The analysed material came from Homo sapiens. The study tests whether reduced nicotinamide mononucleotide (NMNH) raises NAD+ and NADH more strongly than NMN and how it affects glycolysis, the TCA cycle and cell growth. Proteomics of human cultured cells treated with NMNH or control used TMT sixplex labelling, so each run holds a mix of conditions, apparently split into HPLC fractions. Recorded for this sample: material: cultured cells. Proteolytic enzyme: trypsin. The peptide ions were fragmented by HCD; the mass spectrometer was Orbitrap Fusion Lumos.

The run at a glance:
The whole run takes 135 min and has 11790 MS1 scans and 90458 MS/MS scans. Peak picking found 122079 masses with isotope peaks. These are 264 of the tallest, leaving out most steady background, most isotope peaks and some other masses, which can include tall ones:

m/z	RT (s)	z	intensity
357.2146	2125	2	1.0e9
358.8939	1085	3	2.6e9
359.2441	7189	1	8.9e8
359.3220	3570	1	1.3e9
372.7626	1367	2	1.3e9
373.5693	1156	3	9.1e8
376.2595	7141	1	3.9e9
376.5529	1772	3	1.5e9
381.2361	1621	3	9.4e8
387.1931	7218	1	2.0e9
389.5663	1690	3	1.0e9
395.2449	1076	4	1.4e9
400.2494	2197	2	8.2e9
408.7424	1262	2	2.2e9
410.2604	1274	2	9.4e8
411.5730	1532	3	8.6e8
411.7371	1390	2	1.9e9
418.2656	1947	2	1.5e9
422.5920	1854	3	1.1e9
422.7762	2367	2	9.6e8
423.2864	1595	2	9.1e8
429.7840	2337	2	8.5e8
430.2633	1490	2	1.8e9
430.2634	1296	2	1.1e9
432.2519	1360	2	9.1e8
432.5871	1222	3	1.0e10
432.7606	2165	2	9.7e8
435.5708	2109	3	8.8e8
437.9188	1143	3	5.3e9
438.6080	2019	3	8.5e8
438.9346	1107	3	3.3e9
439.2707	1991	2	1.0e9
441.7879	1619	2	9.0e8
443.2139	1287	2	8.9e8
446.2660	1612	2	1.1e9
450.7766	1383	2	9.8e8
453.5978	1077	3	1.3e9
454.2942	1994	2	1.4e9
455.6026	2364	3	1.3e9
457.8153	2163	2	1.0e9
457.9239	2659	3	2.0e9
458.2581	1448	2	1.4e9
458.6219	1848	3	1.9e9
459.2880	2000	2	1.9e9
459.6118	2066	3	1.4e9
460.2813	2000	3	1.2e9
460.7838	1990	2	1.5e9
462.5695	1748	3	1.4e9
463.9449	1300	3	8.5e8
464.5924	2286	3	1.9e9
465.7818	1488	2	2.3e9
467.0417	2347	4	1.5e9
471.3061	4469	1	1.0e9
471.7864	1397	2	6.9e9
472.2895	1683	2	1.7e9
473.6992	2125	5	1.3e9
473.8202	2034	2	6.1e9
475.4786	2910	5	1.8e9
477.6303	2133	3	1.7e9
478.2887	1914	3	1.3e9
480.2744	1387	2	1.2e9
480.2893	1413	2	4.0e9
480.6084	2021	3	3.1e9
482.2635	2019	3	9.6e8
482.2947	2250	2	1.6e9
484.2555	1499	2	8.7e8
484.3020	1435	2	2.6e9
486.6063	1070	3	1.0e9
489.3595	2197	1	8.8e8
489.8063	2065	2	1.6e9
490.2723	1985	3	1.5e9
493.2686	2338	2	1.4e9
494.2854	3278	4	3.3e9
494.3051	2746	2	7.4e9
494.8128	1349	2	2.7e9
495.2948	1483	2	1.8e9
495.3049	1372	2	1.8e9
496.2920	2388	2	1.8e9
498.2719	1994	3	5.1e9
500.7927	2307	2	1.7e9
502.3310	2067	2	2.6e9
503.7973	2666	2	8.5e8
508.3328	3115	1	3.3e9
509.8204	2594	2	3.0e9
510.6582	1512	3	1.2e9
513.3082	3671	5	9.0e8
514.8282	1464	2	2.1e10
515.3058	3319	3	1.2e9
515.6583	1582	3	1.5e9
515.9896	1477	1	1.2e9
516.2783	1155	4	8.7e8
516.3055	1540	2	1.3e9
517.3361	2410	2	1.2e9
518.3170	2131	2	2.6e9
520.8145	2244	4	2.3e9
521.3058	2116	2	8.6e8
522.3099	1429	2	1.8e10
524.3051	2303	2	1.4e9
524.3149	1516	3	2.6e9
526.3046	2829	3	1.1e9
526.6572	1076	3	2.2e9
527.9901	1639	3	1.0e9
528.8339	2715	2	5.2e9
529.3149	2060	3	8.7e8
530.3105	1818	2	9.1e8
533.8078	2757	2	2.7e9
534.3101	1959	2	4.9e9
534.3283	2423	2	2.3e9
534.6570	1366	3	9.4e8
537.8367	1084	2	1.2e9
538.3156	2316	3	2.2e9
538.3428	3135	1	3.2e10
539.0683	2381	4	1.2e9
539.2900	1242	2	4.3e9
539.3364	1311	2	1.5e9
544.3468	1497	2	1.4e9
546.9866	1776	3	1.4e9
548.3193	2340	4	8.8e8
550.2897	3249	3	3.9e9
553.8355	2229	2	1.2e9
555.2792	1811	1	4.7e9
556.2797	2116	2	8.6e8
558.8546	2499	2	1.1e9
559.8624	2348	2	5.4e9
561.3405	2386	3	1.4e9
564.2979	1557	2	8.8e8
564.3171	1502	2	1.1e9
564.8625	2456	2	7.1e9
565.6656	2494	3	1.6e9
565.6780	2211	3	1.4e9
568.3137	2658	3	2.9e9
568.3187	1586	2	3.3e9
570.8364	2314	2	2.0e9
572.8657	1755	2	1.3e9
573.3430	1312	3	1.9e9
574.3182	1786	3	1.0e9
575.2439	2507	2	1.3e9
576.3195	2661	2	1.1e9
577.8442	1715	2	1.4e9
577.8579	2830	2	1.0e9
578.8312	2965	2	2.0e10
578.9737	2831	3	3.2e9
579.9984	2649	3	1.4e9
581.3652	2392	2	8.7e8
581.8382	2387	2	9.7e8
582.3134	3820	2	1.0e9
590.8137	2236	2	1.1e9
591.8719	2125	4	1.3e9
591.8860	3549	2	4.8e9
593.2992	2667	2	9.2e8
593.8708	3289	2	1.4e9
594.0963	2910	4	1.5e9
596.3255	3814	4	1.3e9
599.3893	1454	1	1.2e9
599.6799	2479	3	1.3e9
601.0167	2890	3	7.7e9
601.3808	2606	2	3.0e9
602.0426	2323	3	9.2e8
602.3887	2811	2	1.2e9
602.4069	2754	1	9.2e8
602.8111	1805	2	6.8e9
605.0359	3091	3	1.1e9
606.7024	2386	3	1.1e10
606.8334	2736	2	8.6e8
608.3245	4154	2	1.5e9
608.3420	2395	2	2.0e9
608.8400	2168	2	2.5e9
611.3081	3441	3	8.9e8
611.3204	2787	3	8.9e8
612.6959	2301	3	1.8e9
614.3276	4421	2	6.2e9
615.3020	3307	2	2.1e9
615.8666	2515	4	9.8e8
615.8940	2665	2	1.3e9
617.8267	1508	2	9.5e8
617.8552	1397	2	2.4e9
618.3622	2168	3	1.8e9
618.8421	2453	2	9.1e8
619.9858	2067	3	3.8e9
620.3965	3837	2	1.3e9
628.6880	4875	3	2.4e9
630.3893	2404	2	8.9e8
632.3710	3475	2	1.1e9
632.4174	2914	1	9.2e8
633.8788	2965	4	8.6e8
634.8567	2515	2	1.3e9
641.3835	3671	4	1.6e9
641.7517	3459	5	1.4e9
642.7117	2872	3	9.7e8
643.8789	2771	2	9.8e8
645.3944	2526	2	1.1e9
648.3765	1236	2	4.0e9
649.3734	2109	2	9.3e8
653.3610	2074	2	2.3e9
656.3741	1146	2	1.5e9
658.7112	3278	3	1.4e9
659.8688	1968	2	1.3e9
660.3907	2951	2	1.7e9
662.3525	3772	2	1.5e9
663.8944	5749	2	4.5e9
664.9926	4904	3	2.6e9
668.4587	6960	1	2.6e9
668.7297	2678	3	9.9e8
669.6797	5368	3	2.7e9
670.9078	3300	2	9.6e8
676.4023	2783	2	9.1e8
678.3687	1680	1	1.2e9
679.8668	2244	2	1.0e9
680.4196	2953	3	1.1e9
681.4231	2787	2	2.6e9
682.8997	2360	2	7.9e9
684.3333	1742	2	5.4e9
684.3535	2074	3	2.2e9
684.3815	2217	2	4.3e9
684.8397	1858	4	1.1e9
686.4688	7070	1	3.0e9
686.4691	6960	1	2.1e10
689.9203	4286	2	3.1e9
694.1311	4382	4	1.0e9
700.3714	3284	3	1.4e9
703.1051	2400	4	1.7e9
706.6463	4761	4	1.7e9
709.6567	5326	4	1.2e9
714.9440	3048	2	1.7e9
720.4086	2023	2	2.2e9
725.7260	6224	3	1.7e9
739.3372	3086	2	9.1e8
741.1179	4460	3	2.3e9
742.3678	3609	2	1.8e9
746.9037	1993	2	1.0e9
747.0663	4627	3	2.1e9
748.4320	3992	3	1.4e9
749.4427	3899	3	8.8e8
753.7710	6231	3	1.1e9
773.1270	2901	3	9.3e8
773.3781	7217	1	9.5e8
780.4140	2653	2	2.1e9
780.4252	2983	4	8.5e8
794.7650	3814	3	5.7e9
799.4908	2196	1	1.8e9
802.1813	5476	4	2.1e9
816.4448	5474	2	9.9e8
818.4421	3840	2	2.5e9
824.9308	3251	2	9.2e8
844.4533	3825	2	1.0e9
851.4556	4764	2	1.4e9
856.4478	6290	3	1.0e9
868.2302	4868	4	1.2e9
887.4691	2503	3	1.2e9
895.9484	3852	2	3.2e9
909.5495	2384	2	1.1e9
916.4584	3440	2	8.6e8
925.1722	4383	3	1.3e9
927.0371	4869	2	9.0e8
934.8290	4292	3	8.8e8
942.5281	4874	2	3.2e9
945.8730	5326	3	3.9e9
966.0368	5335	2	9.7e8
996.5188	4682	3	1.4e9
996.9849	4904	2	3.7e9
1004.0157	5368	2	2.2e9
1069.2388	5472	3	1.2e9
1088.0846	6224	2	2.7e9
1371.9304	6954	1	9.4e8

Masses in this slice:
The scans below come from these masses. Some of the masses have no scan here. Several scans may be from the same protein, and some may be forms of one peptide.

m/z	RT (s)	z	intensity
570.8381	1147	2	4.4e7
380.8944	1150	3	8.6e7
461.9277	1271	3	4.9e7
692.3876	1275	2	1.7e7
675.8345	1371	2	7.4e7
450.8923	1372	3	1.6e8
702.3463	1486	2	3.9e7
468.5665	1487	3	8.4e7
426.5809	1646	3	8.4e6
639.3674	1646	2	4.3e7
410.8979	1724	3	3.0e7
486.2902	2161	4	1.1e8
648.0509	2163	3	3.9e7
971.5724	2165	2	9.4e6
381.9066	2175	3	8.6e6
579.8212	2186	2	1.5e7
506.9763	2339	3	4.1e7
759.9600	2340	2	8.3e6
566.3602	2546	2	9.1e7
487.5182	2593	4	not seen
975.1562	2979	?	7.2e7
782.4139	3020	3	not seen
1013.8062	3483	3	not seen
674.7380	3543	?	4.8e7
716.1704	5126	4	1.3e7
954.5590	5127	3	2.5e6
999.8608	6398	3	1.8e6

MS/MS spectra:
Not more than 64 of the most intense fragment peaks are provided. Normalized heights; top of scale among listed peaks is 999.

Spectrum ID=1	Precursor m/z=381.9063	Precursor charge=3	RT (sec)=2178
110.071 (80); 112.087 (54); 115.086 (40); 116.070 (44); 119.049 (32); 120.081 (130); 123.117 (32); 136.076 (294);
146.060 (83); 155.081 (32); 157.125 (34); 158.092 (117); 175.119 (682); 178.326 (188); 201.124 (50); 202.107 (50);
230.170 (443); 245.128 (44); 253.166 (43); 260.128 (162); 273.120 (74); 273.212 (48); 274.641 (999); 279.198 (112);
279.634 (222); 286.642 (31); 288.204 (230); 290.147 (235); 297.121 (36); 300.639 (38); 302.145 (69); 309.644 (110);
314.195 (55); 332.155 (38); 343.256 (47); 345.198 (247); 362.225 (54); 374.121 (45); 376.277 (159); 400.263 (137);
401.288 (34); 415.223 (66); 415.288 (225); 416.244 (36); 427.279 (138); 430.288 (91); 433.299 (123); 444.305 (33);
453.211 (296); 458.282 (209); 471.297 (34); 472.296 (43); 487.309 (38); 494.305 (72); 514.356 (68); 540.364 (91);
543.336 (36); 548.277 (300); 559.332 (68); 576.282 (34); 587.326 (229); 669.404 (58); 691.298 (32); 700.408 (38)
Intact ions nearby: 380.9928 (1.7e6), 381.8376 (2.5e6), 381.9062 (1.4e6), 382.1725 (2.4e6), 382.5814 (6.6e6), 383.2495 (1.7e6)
First choice: (tmt)-DIEILRR, 98%
Source protein: Rho-associated protein kinase 1 (ROCK1, Q13464)
Assignments:
175.119,y1+
230.170,tag ion
345.198,b1+
587.326,b3+
458.282,b2+
427.279,y3-NH3+
400.263,y6++
158.092,y1-NH3+
279.198,y4++
540.364,y4-NH3+
430.288,a2+
559.332,a3+
669.404,y5-NH3+
314.195,y2-NH3+
112.087,immonium R-NH3
700.408,b4+
444.305,y3+

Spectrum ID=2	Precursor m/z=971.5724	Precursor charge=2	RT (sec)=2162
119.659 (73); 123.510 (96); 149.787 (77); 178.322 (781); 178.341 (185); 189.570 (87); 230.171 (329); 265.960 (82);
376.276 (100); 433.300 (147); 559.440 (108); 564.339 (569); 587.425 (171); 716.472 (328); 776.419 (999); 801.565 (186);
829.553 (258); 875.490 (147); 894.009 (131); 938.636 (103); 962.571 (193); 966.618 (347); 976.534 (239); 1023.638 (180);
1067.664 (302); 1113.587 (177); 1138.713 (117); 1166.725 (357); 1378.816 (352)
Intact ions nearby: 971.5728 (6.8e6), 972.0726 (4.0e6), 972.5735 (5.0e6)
First choice: (tmt)-K(tmt)EIHTVPDMGK(tmt), 99%
Source protein: Serine/threonine-protein phosphatase 2A activator (PTPA, Q15257)
Assignments:
776.419,y5+
564.339,y3+
1166.725,b6+
1378.816,b8+
966.618,b4+
230.171,tag ion
716.472,b2+
1067.664,b5+
829.553,b3+
976.534,y7+
962.571,precursor-H2O++
801.565,a3+
1113.587,y8+
587.425,b1+
875.490,y6+
433.300,y2+
559.440,a1+
376.276,y1+

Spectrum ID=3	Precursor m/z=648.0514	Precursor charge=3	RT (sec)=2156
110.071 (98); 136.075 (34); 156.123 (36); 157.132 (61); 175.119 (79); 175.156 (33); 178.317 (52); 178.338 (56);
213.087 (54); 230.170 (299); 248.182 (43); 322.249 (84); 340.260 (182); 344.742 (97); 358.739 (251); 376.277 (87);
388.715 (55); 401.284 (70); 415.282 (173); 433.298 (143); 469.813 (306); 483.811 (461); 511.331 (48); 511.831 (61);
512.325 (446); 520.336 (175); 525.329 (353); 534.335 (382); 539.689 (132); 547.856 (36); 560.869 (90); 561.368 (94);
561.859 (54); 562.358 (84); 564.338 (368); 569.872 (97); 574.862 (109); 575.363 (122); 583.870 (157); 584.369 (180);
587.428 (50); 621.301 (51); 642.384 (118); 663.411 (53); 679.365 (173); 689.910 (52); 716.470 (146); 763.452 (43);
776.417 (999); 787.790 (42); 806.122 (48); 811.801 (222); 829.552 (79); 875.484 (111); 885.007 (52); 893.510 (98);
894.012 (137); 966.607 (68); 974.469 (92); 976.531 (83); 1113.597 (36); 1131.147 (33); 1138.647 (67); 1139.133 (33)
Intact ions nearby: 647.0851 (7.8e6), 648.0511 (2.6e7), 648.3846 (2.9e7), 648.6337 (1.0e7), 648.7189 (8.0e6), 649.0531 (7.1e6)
Same neutral mass as scan 2, in a different charge state and at about the same time. Shared peaks include that scan's b4+, y1+, y2+, y3+, y5+, y6+, y7+ and y8+.
First choice: (tmt)-K(tmt)EIHTVPDMGK(tmt), 99%
Source protein: Serine/threonine-protein phosphatase 2A activator (PTPA, Q15257)
Assignments:
776.417,y5+
483.811,b4++
534.335,b5++
564.338,y3+
525.329,b5-H2O++
230.170,tag ion
358.739,b2++
584.369,b6++ 13C
679.365,y4+
415.282,b3++
583.870,b6++
716.470,b2+
433.298,y2+
575.363,b6-H2O++ 13C
642.384,precursor-NH3+++
875.484,y6+
574.862,b6-H2O++
110.071,immonium H
376.277,y1+
976.531,y7+
829.552,b3+
966.607,b4+
388.715,y5++
213.087,internal PD
689.910,b8++
587.428,b1+
1113.597,y8+

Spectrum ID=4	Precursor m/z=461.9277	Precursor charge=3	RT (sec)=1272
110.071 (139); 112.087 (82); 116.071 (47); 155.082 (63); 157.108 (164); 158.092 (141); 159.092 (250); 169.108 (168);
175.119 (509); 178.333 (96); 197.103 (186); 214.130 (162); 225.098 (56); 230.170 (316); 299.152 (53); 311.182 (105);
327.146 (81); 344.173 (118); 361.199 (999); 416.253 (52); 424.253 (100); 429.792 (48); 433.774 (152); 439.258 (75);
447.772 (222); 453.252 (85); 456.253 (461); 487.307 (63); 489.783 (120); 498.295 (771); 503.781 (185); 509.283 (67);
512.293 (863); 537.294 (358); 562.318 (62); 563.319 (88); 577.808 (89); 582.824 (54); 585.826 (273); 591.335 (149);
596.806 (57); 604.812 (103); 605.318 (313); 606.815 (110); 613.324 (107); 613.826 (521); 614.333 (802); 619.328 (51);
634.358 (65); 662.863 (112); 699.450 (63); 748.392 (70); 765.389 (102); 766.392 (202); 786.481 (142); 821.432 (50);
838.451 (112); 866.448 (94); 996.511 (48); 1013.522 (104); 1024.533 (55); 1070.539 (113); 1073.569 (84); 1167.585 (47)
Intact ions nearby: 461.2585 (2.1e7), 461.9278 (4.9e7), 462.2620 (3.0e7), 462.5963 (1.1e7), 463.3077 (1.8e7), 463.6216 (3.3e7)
First choice: RGPPEK(tmt)EWR, 99%
Source protein: Eukaryotic translation initiation factor 3 subunit A (EIF3A, Q14152)
Assignments:
361.199,y2+
512.293,b7++
614.333,y8++
175.119,y1+
456.253,precursor-NH3+++
230.170,tag ion
585.826,y7++
159.092,immonium W
447.772,b6++
197.103,b2-NH3+
503.781,b7-NH3++
157.108,y1-H2O+
214.130,b2+
158.092,y1-NH3+
344.173,y2-NH3+
311.182,b3+
424.253,y4++
112.087,immonium R-NH3
439.258,b6-NH3++
155.082,internal GP
487.307,internal EK(tmt)

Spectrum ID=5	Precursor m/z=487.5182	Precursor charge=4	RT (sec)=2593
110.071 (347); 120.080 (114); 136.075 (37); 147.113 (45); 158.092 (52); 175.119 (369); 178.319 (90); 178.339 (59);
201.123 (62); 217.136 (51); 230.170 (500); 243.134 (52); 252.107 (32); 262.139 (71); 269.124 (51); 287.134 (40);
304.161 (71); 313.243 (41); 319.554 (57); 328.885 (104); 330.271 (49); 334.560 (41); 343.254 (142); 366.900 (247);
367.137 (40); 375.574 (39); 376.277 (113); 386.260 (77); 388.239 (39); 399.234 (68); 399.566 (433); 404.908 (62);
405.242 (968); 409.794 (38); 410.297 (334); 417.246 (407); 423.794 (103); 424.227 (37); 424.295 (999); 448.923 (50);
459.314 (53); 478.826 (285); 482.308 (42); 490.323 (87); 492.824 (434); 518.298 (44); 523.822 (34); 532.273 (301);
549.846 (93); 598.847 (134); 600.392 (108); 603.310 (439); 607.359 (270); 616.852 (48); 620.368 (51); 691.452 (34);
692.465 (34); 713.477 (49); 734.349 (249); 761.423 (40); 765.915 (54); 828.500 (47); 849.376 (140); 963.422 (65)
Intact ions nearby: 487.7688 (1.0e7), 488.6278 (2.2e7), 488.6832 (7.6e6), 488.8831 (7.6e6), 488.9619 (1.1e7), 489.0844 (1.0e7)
First choice: (tmt)-LFK(tmt)HNDMADLER, 99%
Source protein: Serine palmitoyltransferase 1 (SPTLC1, O15269)
Assignments:
424.295,b3++
405.242,b6+++
230.170,tag ion
603.310,y5+
492.824,b4++
417.246,y3+
175.119,y1+
110.071,immonium H
532.273,y4+
607.359,b6++
734.349,y6+
366.900,b5+++
343.254,b1+
849.376,y7+
598.847,b6-NH3++
120.080,immonium F
328.885,b4+++
549.846,b5++
490.323,b2+
304.161,y2+
399.234,y3-H2O+
963.422,y8+
765.915,b9++
158.092,y1-NH3+
243.134,internal LE
448.923,b7+++
367.137,internal HND
287.134,y2-NH3+
252.107,internal HN

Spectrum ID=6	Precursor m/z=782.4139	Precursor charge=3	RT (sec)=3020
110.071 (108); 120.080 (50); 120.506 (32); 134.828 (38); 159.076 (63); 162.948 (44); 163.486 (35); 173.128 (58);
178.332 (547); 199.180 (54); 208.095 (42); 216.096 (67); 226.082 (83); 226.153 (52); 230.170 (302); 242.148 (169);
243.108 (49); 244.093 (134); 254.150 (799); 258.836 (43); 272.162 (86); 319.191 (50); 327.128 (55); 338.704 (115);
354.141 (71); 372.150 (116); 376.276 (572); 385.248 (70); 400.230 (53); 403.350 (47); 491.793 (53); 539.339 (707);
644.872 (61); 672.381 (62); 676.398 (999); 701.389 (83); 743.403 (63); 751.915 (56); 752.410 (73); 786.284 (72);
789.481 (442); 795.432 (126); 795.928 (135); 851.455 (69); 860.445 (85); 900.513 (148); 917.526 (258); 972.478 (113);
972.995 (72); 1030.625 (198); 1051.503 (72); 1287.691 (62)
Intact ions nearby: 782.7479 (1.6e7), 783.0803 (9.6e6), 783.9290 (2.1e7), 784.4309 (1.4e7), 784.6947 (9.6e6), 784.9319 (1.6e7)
First choice: ASLLQNESTNEQLQIHYK(tmt), 99%
Source protein: COP9 signalosome complex subunit 4 (COPS4, Q9BT78)
Assignments:
676.398,y3+
254.150,b3-H2O+
539.339,y2+
376.276,y1+
789.481,y4+
230.170,tag ion
917.526,y5+
1030.625,y6+
242.148,internal LQ
900.513,y5-NH3+
795.928,y11++ 13C
244.093,internal NE
795.432,y11++
372.150,internal QNE
338.704,y3++
972.478,y14-NH3++
110.071,immonium H
272.162,b3+
701.389,y9++
226.082,internal NE-H2O
354.141,internal QNE-H2O
385.248,b4+
216.096,internal TN
159.076,b2+
743.403,y10-NH3++
751.915,y10++
243.108,internal QN

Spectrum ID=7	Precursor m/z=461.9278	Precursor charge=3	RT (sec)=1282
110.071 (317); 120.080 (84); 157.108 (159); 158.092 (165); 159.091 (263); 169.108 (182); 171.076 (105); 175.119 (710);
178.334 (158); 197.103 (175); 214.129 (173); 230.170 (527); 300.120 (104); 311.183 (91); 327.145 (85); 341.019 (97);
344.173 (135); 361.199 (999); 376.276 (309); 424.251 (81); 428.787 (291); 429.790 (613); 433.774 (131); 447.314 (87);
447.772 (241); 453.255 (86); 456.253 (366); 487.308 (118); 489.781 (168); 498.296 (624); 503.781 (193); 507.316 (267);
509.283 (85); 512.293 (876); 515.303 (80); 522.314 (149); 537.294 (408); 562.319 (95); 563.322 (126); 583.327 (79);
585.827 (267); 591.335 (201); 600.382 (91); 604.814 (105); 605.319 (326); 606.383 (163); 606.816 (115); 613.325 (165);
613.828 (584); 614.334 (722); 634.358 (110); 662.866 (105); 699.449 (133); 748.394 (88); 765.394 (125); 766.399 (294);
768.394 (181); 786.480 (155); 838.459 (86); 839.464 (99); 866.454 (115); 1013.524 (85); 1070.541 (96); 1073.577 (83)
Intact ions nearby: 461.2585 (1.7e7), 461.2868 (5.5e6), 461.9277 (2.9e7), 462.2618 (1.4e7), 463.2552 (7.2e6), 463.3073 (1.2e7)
The same precursor as scan 4 and at about the same time. Shared peaks include scan 4's b3+, b6++, b7++, y1+, y2+, y4++, y7++ and y8++.
First choice: RGPPEK(tmt)EWR, 99%
Source protein: Eukaryotic translation initiation factor 3 subunit A (EIF3A, Q14152)
Assignments:
361.199,y2+
512.293,b7++
614.334,y8++
175.119,y1+
230.170,tag ion
537.294,y6++
456.253,precursor-NH3+++
585.827,y7++
159.091,immonium W
447.772,b6++
503.781,b7-NH3++
197.103,b2-NH3+
214.129,b2+
158.092,y1-NH3+
157.108,y1-H2O+
344.173,y2-NH3+
487.308,internal EK(tmt)
311.183,b3+
424.251,y4++

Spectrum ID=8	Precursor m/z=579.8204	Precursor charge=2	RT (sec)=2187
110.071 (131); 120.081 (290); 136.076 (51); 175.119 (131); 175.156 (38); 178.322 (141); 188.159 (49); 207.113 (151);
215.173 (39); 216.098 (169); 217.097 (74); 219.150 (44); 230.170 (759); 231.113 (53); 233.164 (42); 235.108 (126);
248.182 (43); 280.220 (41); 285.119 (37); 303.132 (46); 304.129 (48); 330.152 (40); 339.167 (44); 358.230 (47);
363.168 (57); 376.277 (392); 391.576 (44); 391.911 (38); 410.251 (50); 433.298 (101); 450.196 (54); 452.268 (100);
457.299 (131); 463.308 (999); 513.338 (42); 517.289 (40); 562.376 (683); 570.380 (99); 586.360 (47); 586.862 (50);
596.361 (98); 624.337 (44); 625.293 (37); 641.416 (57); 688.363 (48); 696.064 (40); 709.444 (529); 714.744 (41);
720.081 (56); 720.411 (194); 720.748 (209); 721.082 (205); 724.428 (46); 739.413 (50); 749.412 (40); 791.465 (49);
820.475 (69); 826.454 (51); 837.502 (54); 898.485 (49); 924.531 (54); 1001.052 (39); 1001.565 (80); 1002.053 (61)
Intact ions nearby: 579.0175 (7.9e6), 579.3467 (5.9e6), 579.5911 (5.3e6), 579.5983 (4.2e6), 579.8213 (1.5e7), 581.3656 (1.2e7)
First choice: FSSQFVSK(tmt), 99%
Source protein: SUN domain-containing protein 1 (SUN1, O94901)
Assignments:
463.308,y2+
230.170,tag ion
562.376,y3+
709.444,y4+
376.277,y1+
120.081,immonium F
216.098,internal SQ
207.113,a2+
235.108,b2+
217.097,b2-H2O+
820.475,y5-NH3+
363.168,internal SQF
837.502,y5+
450.196,b4+
924.531,y6+
410.251,y5-H2O++
304.129,b3-H2O+
303.132,internal SSQ
285.119,internal SSQ-H2O

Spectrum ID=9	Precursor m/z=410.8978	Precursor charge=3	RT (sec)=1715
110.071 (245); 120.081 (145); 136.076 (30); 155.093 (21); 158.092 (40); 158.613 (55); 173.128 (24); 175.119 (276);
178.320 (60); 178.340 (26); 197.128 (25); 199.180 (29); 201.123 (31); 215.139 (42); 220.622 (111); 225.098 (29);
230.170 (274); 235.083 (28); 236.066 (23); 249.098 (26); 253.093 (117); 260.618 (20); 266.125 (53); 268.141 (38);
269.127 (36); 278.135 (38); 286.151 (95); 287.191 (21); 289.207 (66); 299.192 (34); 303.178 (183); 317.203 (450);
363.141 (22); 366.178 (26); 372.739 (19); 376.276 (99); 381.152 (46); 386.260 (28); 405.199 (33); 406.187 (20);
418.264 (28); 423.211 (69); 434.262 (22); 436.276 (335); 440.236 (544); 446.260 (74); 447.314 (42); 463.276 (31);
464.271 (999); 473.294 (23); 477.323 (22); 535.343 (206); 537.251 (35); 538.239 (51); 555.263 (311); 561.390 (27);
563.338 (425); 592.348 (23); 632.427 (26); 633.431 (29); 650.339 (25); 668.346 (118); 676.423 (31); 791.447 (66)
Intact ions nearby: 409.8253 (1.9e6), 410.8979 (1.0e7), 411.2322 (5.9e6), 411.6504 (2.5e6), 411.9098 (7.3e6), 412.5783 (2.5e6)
First choice: (tmt)-SFVIDHQR, 99%
Source protein: Serine palmitoyltransferase 1 (SPTLC1, O15269)
Assignments:
464.271,b2+
440.236,y3+
317.203,b1+
563.338,b3+
436.276,a2+
555.263,y4+
175.119,y1+
230.170,tag ion
110.071,immonium H
535.343,a3+
303.178,y2+
120.081,immonium F
668.346,y5+
253.093,internal DH
220.622,y3++
286.151,y2-NH3+
446.260,b2-H2O+
423.211,y3-NH3+
791.447,b5+
289.207,a1+
266.125,internal HQ
538.239,y4-NH3+
381.152,internal DHQ
158.092,y1-NH3+
278.135,y4++
269.127,y4-H2O++
537.251,y4-H2O+
676.423,b4+
225.098,internal DH-CO
366.178,internal IDH
650.339,y5-H2O+

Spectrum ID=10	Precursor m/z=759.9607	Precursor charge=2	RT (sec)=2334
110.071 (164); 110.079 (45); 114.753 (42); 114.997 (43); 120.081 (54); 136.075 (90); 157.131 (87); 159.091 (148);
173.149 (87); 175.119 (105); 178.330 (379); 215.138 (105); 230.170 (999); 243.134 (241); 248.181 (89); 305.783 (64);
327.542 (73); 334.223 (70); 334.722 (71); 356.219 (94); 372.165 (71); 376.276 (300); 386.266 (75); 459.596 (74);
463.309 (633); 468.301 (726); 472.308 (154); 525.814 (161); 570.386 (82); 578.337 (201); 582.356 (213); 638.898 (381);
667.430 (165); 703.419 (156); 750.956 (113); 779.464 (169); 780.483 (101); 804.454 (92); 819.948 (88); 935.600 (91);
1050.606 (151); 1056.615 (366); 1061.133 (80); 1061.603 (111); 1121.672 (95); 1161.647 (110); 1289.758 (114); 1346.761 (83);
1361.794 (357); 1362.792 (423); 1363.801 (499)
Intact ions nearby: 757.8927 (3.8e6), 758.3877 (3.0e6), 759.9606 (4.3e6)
First choice: LEIIDK(tmt)DSK(tmt), 99%
Source protein: Mitochondrial disaggregase (CLPB, Q9H078)
Assignments:
230.170,tag ion
468.301,y4++
463.309,y2+
638.898,y7++
1056.615,b7+
376.276,y1+
243.134,b2+
582.356,y6++
578.337,y3+
525.814,y5++
703.419,y8++
750.956,precursor-H2O++
215.138,a2+
356.219,b3+
935.600,y4+

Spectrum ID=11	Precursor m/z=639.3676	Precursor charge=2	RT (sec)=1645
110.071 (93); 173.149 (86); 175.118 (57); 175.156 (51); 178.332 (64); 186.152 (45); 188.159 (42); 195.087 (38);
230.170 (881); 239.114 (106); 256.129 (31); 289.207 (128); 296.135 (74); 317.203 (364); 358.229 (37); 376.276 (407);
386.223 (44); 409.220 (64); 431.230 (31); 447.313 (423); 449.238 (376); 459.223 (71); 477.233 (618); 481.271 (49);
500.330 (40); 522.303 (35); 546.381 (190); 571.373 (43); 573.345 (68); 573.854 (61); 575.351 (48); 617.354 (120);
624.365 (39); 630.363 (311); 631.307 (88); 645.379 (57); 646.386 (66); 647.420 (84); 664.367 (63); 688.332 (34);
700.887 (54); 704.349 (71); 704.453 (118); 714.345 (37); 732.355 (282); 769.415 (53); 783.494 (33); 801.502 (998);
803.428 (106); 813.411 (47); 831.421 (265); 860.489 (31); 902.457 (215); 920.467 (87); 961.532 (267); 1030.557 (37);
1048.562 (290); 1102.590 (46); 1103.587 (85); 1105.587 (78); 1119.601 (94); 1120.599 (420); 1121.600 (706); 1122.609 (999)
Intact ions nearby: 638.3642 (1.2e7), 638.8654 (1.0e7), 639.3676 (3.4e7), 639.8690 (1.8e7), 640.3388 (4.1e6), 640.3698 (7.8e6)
First choice: (tmt)-SC(cam)PGTVAK(tmt), 99%
Source protein: Poly(A) RNA polymerase, mitochondrial (MTPAP, Q9NVV4)
Assignments:
801.502,y6+
230.170,tag ion
477.233,b2+
447.313,y2+
376.276,y1+
449.238,a2+
317.203,b1+
630.363,precursor-H2O++
732.355,b5+
961.532,y7+
831.421,b6+
902.457,b7+
546.381,y3+
289.207,a1+
704.453,y5+
803.428,a6+
631.307,b4+
459.223,b2-H2O+
481.271,y7++
813.411,b6-H2O+
714.345,b5-H2O+
783.494,y6-H2O+
256.129,internal PGT

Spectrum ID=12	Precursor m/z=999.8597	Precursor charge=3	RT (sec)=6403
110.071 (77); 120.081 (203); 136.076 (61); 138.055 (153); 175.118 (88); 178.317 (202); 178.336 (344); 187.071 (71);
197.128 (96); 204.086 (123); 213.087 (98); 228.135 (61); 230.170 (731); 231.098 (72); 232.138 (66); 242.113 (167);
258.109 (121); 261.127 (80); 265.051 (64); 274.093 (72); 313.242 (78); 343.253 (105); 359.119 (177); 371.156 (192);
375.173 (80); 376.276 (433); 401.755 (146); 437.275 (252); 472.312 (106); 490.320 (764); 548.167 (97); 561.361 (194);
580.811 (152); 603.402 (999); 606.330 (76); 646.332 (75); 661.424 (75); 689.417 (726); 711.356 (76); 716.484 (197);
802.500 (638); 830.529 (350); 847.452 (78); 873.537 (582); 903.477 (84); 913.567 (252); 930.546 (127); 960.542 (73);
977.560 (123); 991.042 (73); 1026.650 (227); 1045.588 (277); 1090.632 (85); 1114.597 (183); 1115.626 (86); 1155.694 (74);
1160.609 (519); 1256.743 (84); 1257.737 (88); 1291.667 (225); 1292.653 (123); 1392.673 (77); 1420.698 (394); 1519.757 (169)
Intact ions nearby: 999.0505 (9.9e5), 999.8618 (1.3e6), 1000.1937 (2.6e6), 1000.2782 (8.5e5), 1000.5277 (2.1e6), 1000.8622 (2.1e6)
First choice: (tmt)-LFAQLAGDDMEVSATELM(ox)NILNK(tmt), 99%
Source protein: Calpain small subunit 1 (CAPNS1, P04632)
Assignments:
603.402,y3+
490.320,b2+
230.170,tag ion
689.417,b4+
802.500,b5+
873.537,b6+
1160.609,b9+
376.276,y1+
1420.698,b11+
830.529,y5+
1045.588,b8+
913.567,y6-CH4SO+
1026.650,y7-CH4SO+
1291.667,b10+
120.081,immonium F
716.484,y4+
561.361,b3+
359.119,internal AGDD
1519.757,b12+
930.546,b7+
977.560,y6+
472.312,b2-H2O+
343.253,b1+
213.087,internal TE-H2O
1257.737,y9-CH4SO+ 13C
1090.632,y7+
1256.743,y9-CH4SO+
261.127,internal LM(ox)
661.424,a4+
1155.694,y8-CH4SO+
960.542,y6-NH3+
231.098,internal TE
228.135,internal NI

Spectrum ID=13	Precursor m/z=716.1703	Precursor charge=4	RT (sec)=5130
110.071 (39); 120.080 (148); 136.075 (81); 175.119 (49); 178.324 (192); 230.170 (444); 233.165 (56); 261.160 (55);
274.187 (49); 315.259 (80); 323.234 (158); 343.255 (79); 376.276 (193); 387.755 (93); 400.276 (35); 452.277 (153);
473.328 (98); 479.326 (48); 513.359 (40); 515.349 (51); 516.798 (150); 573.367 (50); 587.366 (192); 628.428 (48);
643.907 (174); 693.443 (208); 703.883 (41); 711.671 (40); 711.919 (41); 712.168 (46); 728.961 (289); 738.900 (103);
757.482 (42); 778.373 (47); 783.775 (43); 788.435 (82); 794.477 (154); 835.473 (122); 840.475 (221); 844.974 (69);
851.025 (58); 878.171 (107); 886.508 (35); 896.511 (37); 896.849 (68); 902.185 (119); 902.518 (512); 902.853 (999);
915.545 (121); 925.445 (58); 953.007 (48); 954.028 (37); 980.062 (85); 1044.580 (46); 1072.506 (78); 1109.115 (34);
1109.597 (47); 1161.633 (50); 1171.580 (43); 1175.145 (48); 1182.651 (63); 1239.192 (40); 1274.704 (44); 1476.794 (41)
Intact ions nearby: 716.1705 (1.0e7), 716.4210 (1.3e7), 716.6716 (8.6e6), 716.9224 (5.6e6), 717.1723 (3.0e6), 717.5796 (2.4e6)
First choice: (tmt)-IGISK(tmt)SELVAMLEEEELRK(tmt), 99%
Source protein: ADP-ribosylation factor-like protein 1 (ARL1, P40616)
Assignments:
230.170,tag ion
728.961,b10++
840.475,y18+++
693.443,b9++
376.276,y1+
587.366,b7++
643.907,b8++
323.234,y3++
794.477,b11++
452.277,y5++
516.798,y6++
915.545,b13++
738.900,y10++
387.755,y4++
980.062,b14++
788.435,y11++
315.259,a1+
343.255,b1+
844.974,y12++
851.025,b12++
515.349,y2-NH3+
1161.633,y7+
628.428,y3-NH3+
953.007,y14++
479.326,b5++
712.168,precursor-NH3++++ 13C
1044.580,b15++
1274.704,y8+
783.775,y16+++
757.482,y4-NH3+
711.919,precursor-NH3++++
1476.794,y10+
513.359,b3+
711.671,precursor-H2O++++
400.276,b2+
1109.115,b16++

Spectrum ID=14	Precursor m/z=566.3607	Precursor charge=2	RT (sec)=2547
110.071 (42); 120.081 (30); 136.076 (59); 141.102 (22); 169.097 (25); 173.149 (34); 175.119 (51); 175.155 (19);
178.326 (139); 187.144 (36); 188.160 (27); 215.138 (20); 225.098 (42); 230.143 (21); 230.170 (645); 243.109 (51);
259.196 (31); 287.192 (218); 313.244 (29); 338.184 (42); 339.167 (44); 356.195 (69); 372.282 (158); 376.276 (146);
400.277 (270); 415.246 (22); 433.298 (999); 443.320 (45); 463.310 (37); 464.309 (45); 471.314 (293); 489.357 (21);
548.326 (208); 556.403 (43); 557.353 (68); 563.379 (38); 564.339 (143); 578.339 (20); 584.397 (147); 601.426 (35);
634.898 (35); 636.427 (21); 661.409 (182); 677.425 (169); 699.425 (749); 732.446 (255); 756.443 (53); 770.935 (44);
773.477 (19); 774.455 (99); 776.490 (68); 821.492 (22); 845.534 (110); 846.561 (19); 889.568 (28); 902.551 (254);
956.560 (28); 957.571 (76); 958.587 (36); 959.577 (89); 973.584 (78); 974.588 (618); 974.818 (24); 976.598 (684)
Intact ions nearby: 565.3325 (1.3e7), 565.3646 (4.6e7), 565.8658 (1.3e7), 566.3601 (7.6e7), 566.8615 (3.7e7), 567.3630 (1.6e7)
First choice: (tmt)-GLALDGK(tmt), 85%; (tmt)-GIALDGK(tmt), 10%
Mass alone cannot separate the I and L versions.
Source protein: Beta-arrestin-1 (ARRB1, P49407) (or a close relative)
Assignments, assuming the first:
433.298,y2+
699.425,b5+
230.170,tag ion
471.314,b3+
400.277,b2+
732.446,y5+
287.192,b1+
548.326,y3+
661.409,y4+
372.282,a2+
584.397,b4+
376.276,y1+
845.534,y6+
557.353,precursor-H2O++
756.443,b6+
443.320,a3+
556.403,a4+
259.196,a1+

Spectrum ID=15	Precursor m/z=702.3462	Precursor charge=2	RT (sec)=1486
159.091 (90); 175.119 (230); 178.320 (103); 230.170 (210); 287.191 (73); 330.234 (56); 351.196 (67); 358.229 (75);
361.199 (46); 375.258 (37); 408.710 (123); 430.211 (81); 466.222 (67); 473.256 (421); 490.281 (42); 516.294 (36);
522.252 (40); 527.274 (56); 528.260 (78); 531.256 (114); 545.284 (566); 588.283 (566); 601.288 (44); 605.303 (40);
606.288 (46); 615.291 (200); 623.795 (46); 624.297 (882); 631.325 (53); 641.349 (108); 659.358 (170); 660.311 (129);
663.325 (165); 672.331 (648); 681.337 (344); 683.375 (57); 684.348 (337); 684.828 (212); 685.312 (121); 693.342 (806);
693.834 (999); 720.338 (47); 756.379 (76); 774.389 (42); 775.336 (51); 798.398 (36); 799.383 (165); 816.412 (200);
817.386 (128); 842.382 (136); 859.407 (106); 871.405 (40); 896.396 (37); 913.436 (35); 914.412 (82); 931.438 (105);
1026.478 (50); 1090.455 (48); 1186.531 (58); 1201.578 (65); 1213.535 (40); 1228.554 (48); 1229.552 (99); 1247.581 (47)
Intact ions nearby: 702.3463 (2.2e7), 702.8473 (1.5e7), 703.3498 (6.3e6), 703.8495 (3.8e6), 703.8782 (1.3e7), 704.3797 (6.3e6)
First choice: (tmt)-GADDDRPSWR, 99%
Source protein: Eukaryotic translation initiation factor 3 subunit A (EIF3A, Q14152)
Assignments:
693.834,precursor-NH3++
693.342,precursor-H2O++
588.283,b4+
545.284,y4+
473.256,b3+
175.119,y1+
230.170,tag ion
816.412,y6+
615.291,b9++
799.383,y6-NH3+
842.382,b6-NH3+
408.710,y6++
859.407,b6+
931.438,y7+
159.091,immonium W
914.412,y7-NH3+
430.211,b6++
528.260,y4-NH3+
358.229,b2+
287.191,b1+
351.196,y5++
466.222,y7++
683.375,y5-H2O+
330.234,a2+
527.274,y4-H2O+
1026.478,b8-NH3+
361.199,y2+
606.288,b9-H2O++
522.252,b8++
798.398,y6-H2O+

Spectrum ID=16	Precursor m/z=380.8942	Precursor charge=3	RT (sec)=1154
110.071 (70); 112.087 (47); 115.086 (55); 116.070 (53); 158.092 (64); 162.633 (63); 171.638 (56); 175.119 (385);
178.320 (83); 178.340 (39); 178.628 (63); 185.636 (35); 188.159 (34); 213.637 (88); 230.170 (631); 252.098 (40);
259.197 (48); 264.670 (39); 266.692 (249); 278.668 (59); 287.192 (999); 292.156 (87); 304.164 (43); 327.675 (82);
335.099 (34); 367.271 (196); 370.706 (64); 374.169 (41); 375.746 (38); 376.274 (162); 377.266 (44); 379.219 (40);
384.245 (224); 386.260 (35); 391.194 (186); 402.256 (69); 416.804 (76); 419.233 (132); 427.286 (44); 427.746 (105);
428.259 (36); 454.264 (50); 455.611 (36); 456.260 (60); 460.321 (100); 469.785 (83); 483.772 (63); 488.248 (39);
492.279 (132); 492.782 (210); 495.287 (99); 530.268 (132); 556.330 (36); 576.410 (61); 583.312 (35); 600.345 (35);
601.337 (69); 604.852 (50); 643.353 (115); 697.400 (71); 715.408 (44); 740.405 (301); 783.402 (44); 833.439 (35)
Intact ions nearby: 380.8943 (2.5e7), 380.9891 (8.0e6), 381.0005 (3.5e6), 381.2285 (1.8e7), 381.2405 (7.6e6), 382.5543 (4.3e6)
First choice: (tmt)-GPPLRSER, 99%
Source protein: Eukaryotic translation initiation factor 3 subunit A (EIF3A, Q14152)
Assignments:
287.192,b1+
230.170,tag ion
175.119,y1+
740.405,y6-NH3+
384.245,b2+
391.194,y3+
419.233,y7-NH3++
530.268,y4-NH3+
643.353,y5-NH3+
427.746,y7++
158.092,y1-NH3+
370.706,y6-NH3++
259.197,a1+
112.087,immonium R-NH3
304.164,y2+
374.169,y3-NH3+
379.219,y6++
375.746,b5++

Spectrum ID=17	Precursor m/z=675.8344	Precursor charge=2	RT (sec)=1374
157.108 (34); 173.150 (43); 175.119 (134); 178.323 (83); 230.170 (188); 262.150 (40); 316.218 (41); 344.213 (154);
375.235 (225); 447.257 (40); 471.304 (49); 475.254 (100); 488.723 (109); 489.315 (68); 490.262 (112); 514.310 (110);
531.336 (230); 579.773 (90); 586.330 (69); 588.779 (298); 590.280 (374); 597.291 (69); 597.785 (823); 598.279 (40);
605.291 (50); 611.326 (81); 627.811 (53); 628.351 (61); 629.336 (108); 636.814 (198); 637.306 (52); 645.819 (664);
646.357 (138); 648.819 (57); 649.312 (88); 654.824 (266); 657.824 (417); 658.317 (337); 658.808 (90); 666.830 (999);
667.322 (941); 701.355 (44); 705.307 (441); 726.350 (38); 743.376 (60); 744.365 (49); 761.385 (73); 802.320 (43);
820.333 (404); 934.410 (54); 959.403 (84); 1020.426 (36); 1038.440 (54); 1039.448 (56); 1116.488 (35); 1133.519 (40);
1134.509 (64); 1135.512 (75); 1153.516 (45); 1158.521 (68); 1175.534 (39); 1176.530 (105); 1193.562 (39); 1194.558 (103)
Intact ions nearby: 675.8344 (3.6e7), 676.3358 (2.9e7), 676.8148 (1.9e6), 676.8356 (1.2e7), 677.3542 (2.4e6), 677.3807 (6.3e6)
First choice: (tmt)-NMDDDRLSR, 99%
Source protein: Eukaryotic translation initiation factor 3 subunit A (EIF3A, Q14152)
Assignments:
666.830,precursor-H2O++
667.322,precursor-NH3++
705.307,b4+
820.333,b5+
590.280,b3+
588.779,b8++
531.336,y4+
375.235,y3+
230.170,tag ion
344.213,b1+
646.357,y5+
175.119,y1+
514.310,y4-NH3+
488.723,b6++
629.336,y5-NH3+
475.254,b2+
579.773,b8-H2O++
959.403,b6-NH3+
761.385,y6+
628.351,y5-H2O+
743.376,y6-H2O+
744.365,y6-NH3+
802.320,b5-H2O+
316.218,a1+
447.257,a2+
262.150,y2+
157.108,y1-H2O+

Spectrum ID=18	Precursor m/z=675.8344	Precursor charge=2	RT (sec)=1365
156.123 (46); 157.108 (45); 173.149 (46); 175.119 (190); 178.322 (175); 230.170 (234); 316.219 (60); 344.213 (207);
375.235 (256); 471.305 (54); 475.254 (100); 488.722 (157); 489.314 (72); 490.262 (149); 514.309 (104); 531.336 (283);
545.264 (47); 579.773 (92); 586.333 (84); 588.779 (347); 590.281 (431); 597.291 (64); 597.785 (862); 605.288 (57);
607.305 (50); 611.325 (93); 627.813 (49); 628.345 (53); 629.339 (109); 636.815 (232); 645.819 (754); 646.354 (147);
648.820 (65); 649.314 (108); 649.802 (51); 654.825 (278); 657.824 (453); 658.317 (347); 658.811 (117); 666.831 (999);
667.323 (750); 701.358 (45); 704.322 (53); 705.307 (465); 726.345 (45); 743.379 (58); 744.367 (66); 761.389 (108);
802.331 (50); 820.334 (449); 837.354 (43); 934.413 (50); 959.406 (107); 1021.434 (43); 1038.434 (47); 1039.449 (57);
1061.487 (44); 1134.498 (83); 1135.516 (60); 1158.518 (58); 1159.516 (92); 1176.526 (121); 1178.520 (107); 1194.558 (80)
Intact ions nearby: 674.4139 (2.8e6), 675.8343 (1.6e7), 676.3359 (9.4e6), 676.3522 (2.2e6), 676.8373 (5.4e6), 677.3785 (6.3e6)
The same precursor as scan 17 and at about the same time. Shared peaks include that scan's b4+, b5+, b6++, b8++, y1+, y3+, y4+ and y6+.
First choice: (tmt)-NMDDDRLSR, 99%
Source protein: Eukaryotic translation initiation factor 3 subunit A (EIF3A, Q14152)
Assignments:
666.831,precursor-H2O++
667.323,precursor-NH3++
705.307,b4+
820.334,b5+
590.281,b3+
588.779,b8++
531.336,y4+
375.235,y3+
230.170,tag ion
344.213,b1+
175.119,y1+
488.722,b6++
629.339,y5-NH3+
761.389,y6+
959.406,b6-NH3+
514.309,y4-NH3+
475.254,b2+
579.773,b8-H2O++
1159.516,b8-NH3+
744.367,y6-NH3+
316.219,a1+
743.379,y6-H2O+
802.331,b5-H2O+
545.264,b7++
157.108,y1-H2O+

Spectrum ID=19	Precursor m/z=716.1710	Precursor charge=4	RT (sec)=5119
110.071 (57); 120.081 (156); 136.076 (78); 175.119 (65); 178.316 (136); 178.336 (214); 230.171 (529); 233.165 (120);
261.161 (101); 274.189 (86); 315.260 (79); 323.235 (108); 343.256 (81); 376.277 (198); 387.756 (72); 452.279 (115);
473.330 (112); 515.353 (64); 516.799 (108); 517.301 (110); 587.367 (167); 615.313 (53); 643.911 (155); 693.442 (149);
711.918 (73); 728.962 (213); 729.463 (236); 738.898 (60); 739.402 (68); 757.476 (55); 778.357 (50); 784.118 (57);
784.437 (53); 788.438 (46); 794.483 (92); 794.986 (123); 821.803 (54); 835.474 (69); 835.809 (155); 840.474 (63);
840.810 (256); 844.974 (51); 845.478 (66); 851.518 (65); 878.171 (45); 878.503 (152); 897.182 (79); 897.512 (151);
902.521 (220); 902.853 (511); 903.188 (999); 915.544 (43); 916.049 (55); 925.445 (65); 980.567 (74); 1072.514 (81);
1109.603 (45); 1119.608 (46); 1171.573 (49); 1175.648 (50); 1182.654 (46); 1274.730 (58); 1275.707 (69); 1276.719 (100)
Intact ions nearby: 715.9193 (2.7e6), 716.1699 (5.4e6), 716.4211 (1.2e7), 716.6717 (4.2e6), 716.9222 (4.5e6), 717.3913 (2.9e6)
The same precursor as scan 13 and at about the same time. Shared peaks include that scan's y4++, y5++, y6++, y8+, y10++, y11++, y12++ and y18+++.
First choice: (tmt)-IGISK(tmt)SELVAMLEEEELRK(tmt), 99%
Source protein: ADP-ribosylation factor-like protein 1 (ARL1, P40616)
Assignments:
230.171,tag ion
729.463,b10++ 13C
728.962,b10++
376.277,y1+
587.367,b7++
643.911,b8++
693.442,b9++
794.986,b11++ 13C
452.279,y5++
517.301,y6++ 13C
323.235,y3++
516.799,y6++
794.483,b11++
343.256,b1+
315.260,a1+
711.918,precursor-NH3++++
387.756,y4++
739.402,y10++ 13C
845.478,y12++ 13C
515.353,y2-NH3+
840.474,y18+++
738.898,y10++
1274.730,y8+
757.476,y4-NH3+
916.049,b13++ 13C
844.974,y12++
788.438,y11++
915.544,b13++

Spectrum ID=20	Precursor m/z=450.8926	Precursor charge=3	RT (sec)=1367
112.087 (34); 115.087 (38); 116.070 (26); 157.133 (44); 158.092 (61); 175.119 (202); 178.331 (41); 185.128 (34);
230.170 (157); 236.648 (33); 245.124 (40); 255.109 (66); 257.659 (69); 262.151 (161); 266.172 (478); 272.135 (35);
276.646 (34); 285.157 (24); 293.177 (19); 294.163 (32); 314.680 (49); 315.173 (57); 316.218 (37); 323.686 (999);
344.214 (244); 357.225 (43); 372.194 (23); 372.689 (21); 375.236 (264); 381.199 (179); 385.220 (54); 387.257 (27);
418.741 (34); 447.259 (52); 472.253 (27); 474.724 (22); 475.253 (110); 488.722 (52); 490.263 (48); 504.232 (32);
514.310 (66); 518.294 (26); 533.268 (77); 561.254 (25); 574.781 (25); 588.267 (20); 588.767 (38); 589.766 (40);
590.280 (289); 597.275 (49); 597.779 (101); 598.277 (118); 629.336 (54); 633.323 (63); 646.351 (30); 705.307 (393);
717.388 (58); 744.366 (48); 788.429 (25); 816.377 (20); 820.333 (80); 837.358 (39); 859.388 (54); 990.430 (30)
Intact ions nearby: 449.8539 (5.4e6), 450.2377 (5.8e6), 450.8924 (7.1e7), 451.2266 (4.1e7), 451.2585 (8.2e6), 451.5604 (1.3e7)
Same neutral mass as scan 17, at another charge and at about the same time. The peaks in common include scan 17's b2+, b3+, b4+, b5+, b6++, y1+, y2+ and y3+.
First choice: (tmt)-NMDDDRLSR, 99%
Source protein: Eukaryotic translation initiation factor 3 subunit A (EIF3A, Q14152)
Assignments:
323.686,y5++
266.172,y4++
705.307,b4+
590.280,b3+
375.236,y3+
344.214,b1+
175.119,y1+
381.199,y6++
262.151,y2+
230.170,tag ion
475.253,b2+
820.333,b5+
257.659,y4-NH3++
514.310,y4-NH3+
158.092,y1-NH3+
315.173,y5-NH3++
859.388,y7-NH3+
385.220,internal DRL
629.336,y5-NH3+
488.722,b6++
447.259,a2+
314.680,y5-H2O++
744.366,y6-NH3+
357.225,y3-H2O+
245.124,y2-NH3+
316.218,a1+
272.135,internal DR
112.087,immonium R-NH3
504.232,y8++
990.430,y8-NH3+
472.253,internal DRLS
372.194,y6-H2O++
372.689,y6-NH3++

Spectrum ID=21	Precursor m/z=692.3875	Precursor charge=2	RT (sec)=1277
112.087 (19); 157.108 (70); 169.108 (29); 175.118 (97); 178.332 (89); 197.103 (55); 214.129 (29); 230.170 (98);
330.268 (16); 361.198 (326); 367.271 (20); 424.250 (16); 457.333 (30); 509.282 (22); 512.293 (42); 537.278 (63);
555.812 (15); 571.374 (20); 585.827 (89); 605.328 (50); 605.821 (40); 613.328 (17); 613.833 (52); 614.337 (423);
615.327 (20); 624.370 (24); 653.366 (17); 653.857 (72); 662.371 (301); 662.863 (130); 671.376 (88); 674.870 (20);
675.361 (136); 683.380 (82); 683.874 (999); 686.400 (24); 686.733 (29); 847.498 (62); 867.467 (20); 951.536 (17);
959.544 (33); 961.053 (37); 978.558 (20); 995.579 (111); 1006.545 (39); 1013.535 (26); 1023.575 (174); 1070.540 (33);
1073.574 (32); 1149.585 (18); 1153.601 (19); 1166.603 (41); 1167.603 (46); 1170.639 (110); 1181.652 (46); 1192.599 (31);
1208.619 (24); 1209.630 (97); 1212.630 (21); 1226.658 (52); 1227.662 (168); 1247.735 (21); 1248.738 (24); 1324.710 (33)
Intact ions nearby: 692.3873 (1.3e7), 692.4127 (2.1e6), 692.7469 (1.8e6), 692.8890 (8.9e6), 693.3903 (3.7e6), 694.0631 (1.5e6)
Same neutral mass as scan 4, in a different charge state and at about the same time. Shared peaks include that scan's b2+, b7++, y1+, y2+, y4++, y7++ and y8++.
First choice: RGPPEK(tmt)EWR, 98%
Source protein: Eukaryotic translation initiation factor 3 subunit A (EIF3A, Q14152)
Assignments:
683.874,precursor-NH3++
614.337,y8++
361.198,y2+
1023.575,b7+
1227.662,y8+
995.579,a7+
1170.639,y7+
230.170,tag ion
175.118,y1+
585.827,y7++
683.380,precursor-H2O++
157.108,y1-H2O+
537.278,b5+
847.498,y4+
197.103,b2-NH3+
605.328,b8++
512.293,b7++
605.821,y8-NH3++
1006.545,b7-NH3+
214.129,b2+
509.282,a5+
112.087,immonium R-NH3
424.250,y4++

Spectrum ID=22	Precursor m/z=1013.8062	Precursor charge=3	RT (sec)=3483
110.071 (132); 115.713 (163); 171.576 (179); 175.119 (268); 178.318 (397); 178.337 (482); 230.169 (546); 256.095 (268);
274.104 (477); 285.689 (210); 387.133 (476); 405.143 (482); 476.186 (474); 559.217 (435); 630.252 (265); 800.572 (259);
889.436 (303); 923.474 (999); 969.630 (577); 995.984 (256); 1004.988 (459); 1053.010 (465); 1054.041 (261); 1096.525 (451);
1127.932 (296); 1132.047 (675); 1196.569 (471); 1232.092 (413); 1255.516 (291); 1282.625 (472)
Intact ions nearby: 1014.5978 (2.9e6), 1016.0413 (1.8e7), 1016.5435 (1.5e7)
First choice: (ac)-SGSMATAEASGSDGK(tmt)GQEVETSVTYYR, 90%
Source protein: Cytochrome b5 type B (CYB5B, O43169)
Assignments:
923.474,y14++
1132.047,y19++
230.169,tag ion
405.143,b4+
274.104,b3+
387.133,b4-H2O+
476.186,b5+
1282.625,y22++
1196.569,y20++
1053.010,y17++
1096.525,y18++
559.217,b6-H2O+
1232.092,y21++
889.436,y7+
175.119,y1+
256.095,b3-H2O+
630.252,b7-H2O+

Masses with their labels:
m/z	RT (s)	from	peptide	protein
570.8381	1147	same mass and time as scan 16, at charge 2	(tmt)-GPPLRSER	EIF3A
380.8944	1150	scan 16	(tmt)-GPPLRSER	EIF3A
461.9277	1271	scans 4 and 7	RGPPEK(tmt)EWR	EIF3A
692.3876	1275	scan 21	RGPPEK(tmt)EWR	EIF3A
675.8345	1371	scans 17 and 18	(tmt)-NMDDDRLSR	EIF3A
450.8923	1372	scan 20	(tmt)-NMDDDRLSR	EIF3A
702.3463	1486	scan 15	(tmt)-GADDDRPSWR	EIF3A
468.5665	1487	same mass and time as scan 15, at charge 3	(tmt)-GADDDRPSWR	EIF3A
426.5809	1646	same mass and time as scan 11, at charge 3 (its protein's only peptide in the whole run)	(tmt)-SC(cam)PGTVAK(tmt)	MTPAP (rests on one peptide)
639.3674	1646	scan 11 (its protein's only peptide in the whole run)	(tmt)-SC(cam)PGTVAK(tmt)	MTPAP (rests on one peptide)
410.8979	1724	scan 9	(tmt)-SFVIDHQR	SPTLC1
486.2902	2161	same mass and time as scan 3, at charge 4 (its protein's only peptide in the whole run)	(tmt)-K(tmt)EIHTVPDMGK(tmt)	PTPA (rests on one peptide)
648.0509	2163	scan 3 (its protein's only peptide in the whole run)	(tmt)-K(tmt)EIHTVPDMGK(tmt)	PTPA (rests on one peptide)
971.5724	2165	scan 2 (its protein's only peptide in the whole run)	(tmt)-K(tmt)EIHTVPDMGK(tmt)	PTPA (rests on one peptide)
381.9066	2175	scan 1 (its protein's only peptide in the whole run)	(tmt)-DIEILRR	ROCK1 (rests on one peptide)
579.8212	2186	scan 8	FSSQFVSK(tmt)	SUN1
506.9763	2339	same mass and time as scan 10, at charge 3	LEIIDK(tmt)DSK(tmt)	CLPB
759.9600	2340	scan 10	LEIIDK(tmt)DSK(tmt)	CLPB
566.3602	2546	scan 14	(tmt)-GLALDGK(tmt)	ARRB1 (or a close relative)
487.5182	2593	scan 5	(tmt)-LFK(tmt)HNDMADLER	SPTLC1
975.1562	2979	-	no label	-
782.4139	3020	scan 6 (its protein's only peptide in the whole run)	ASLLQNESTNEQLQIHYK(tmt)	COPS4 (rests on one peptide)
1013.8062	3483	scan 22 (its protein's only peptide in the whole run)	(ac)-SGSMATAEASGSDGK(tmt)GQEVETSVTYYR	CYB5B (rests on one peptide)
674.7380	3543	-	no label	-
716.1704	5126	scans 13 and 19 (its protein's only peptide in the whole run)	(tmt)-IGISK(tmt)SELVAMLEEEELRK(tmt)	ARL1 (rests on one peptide)
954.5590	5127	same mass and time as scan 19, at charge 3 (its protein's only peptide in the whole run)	(tmt)-IGISK(tmt)SELVAMLEEEELRK(tmt)	ARL1 (rests on one peptide)
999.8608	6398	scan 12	(tmt)-LFAQLAGDDMEVSATELM(ox)NILNK(tmt)	CAPNS1

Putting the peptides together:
- Scans 4, 7, 15, 16, 17, 18, 20 and 21: 4 peptides of Eukaryotic translation initiation factor 3 subunit A (EIF3A, Q14152). These scans cover residues 911-919, 981-990, 1142-1150 and 1297-1304 of its 1382 residues.
- Scans 5 and 9: 2 peptides of Serine palmitoyltransferase 1 (SPTLC1, O15269). These scans cover residues 208-219 and 322-329 of its 473 residues.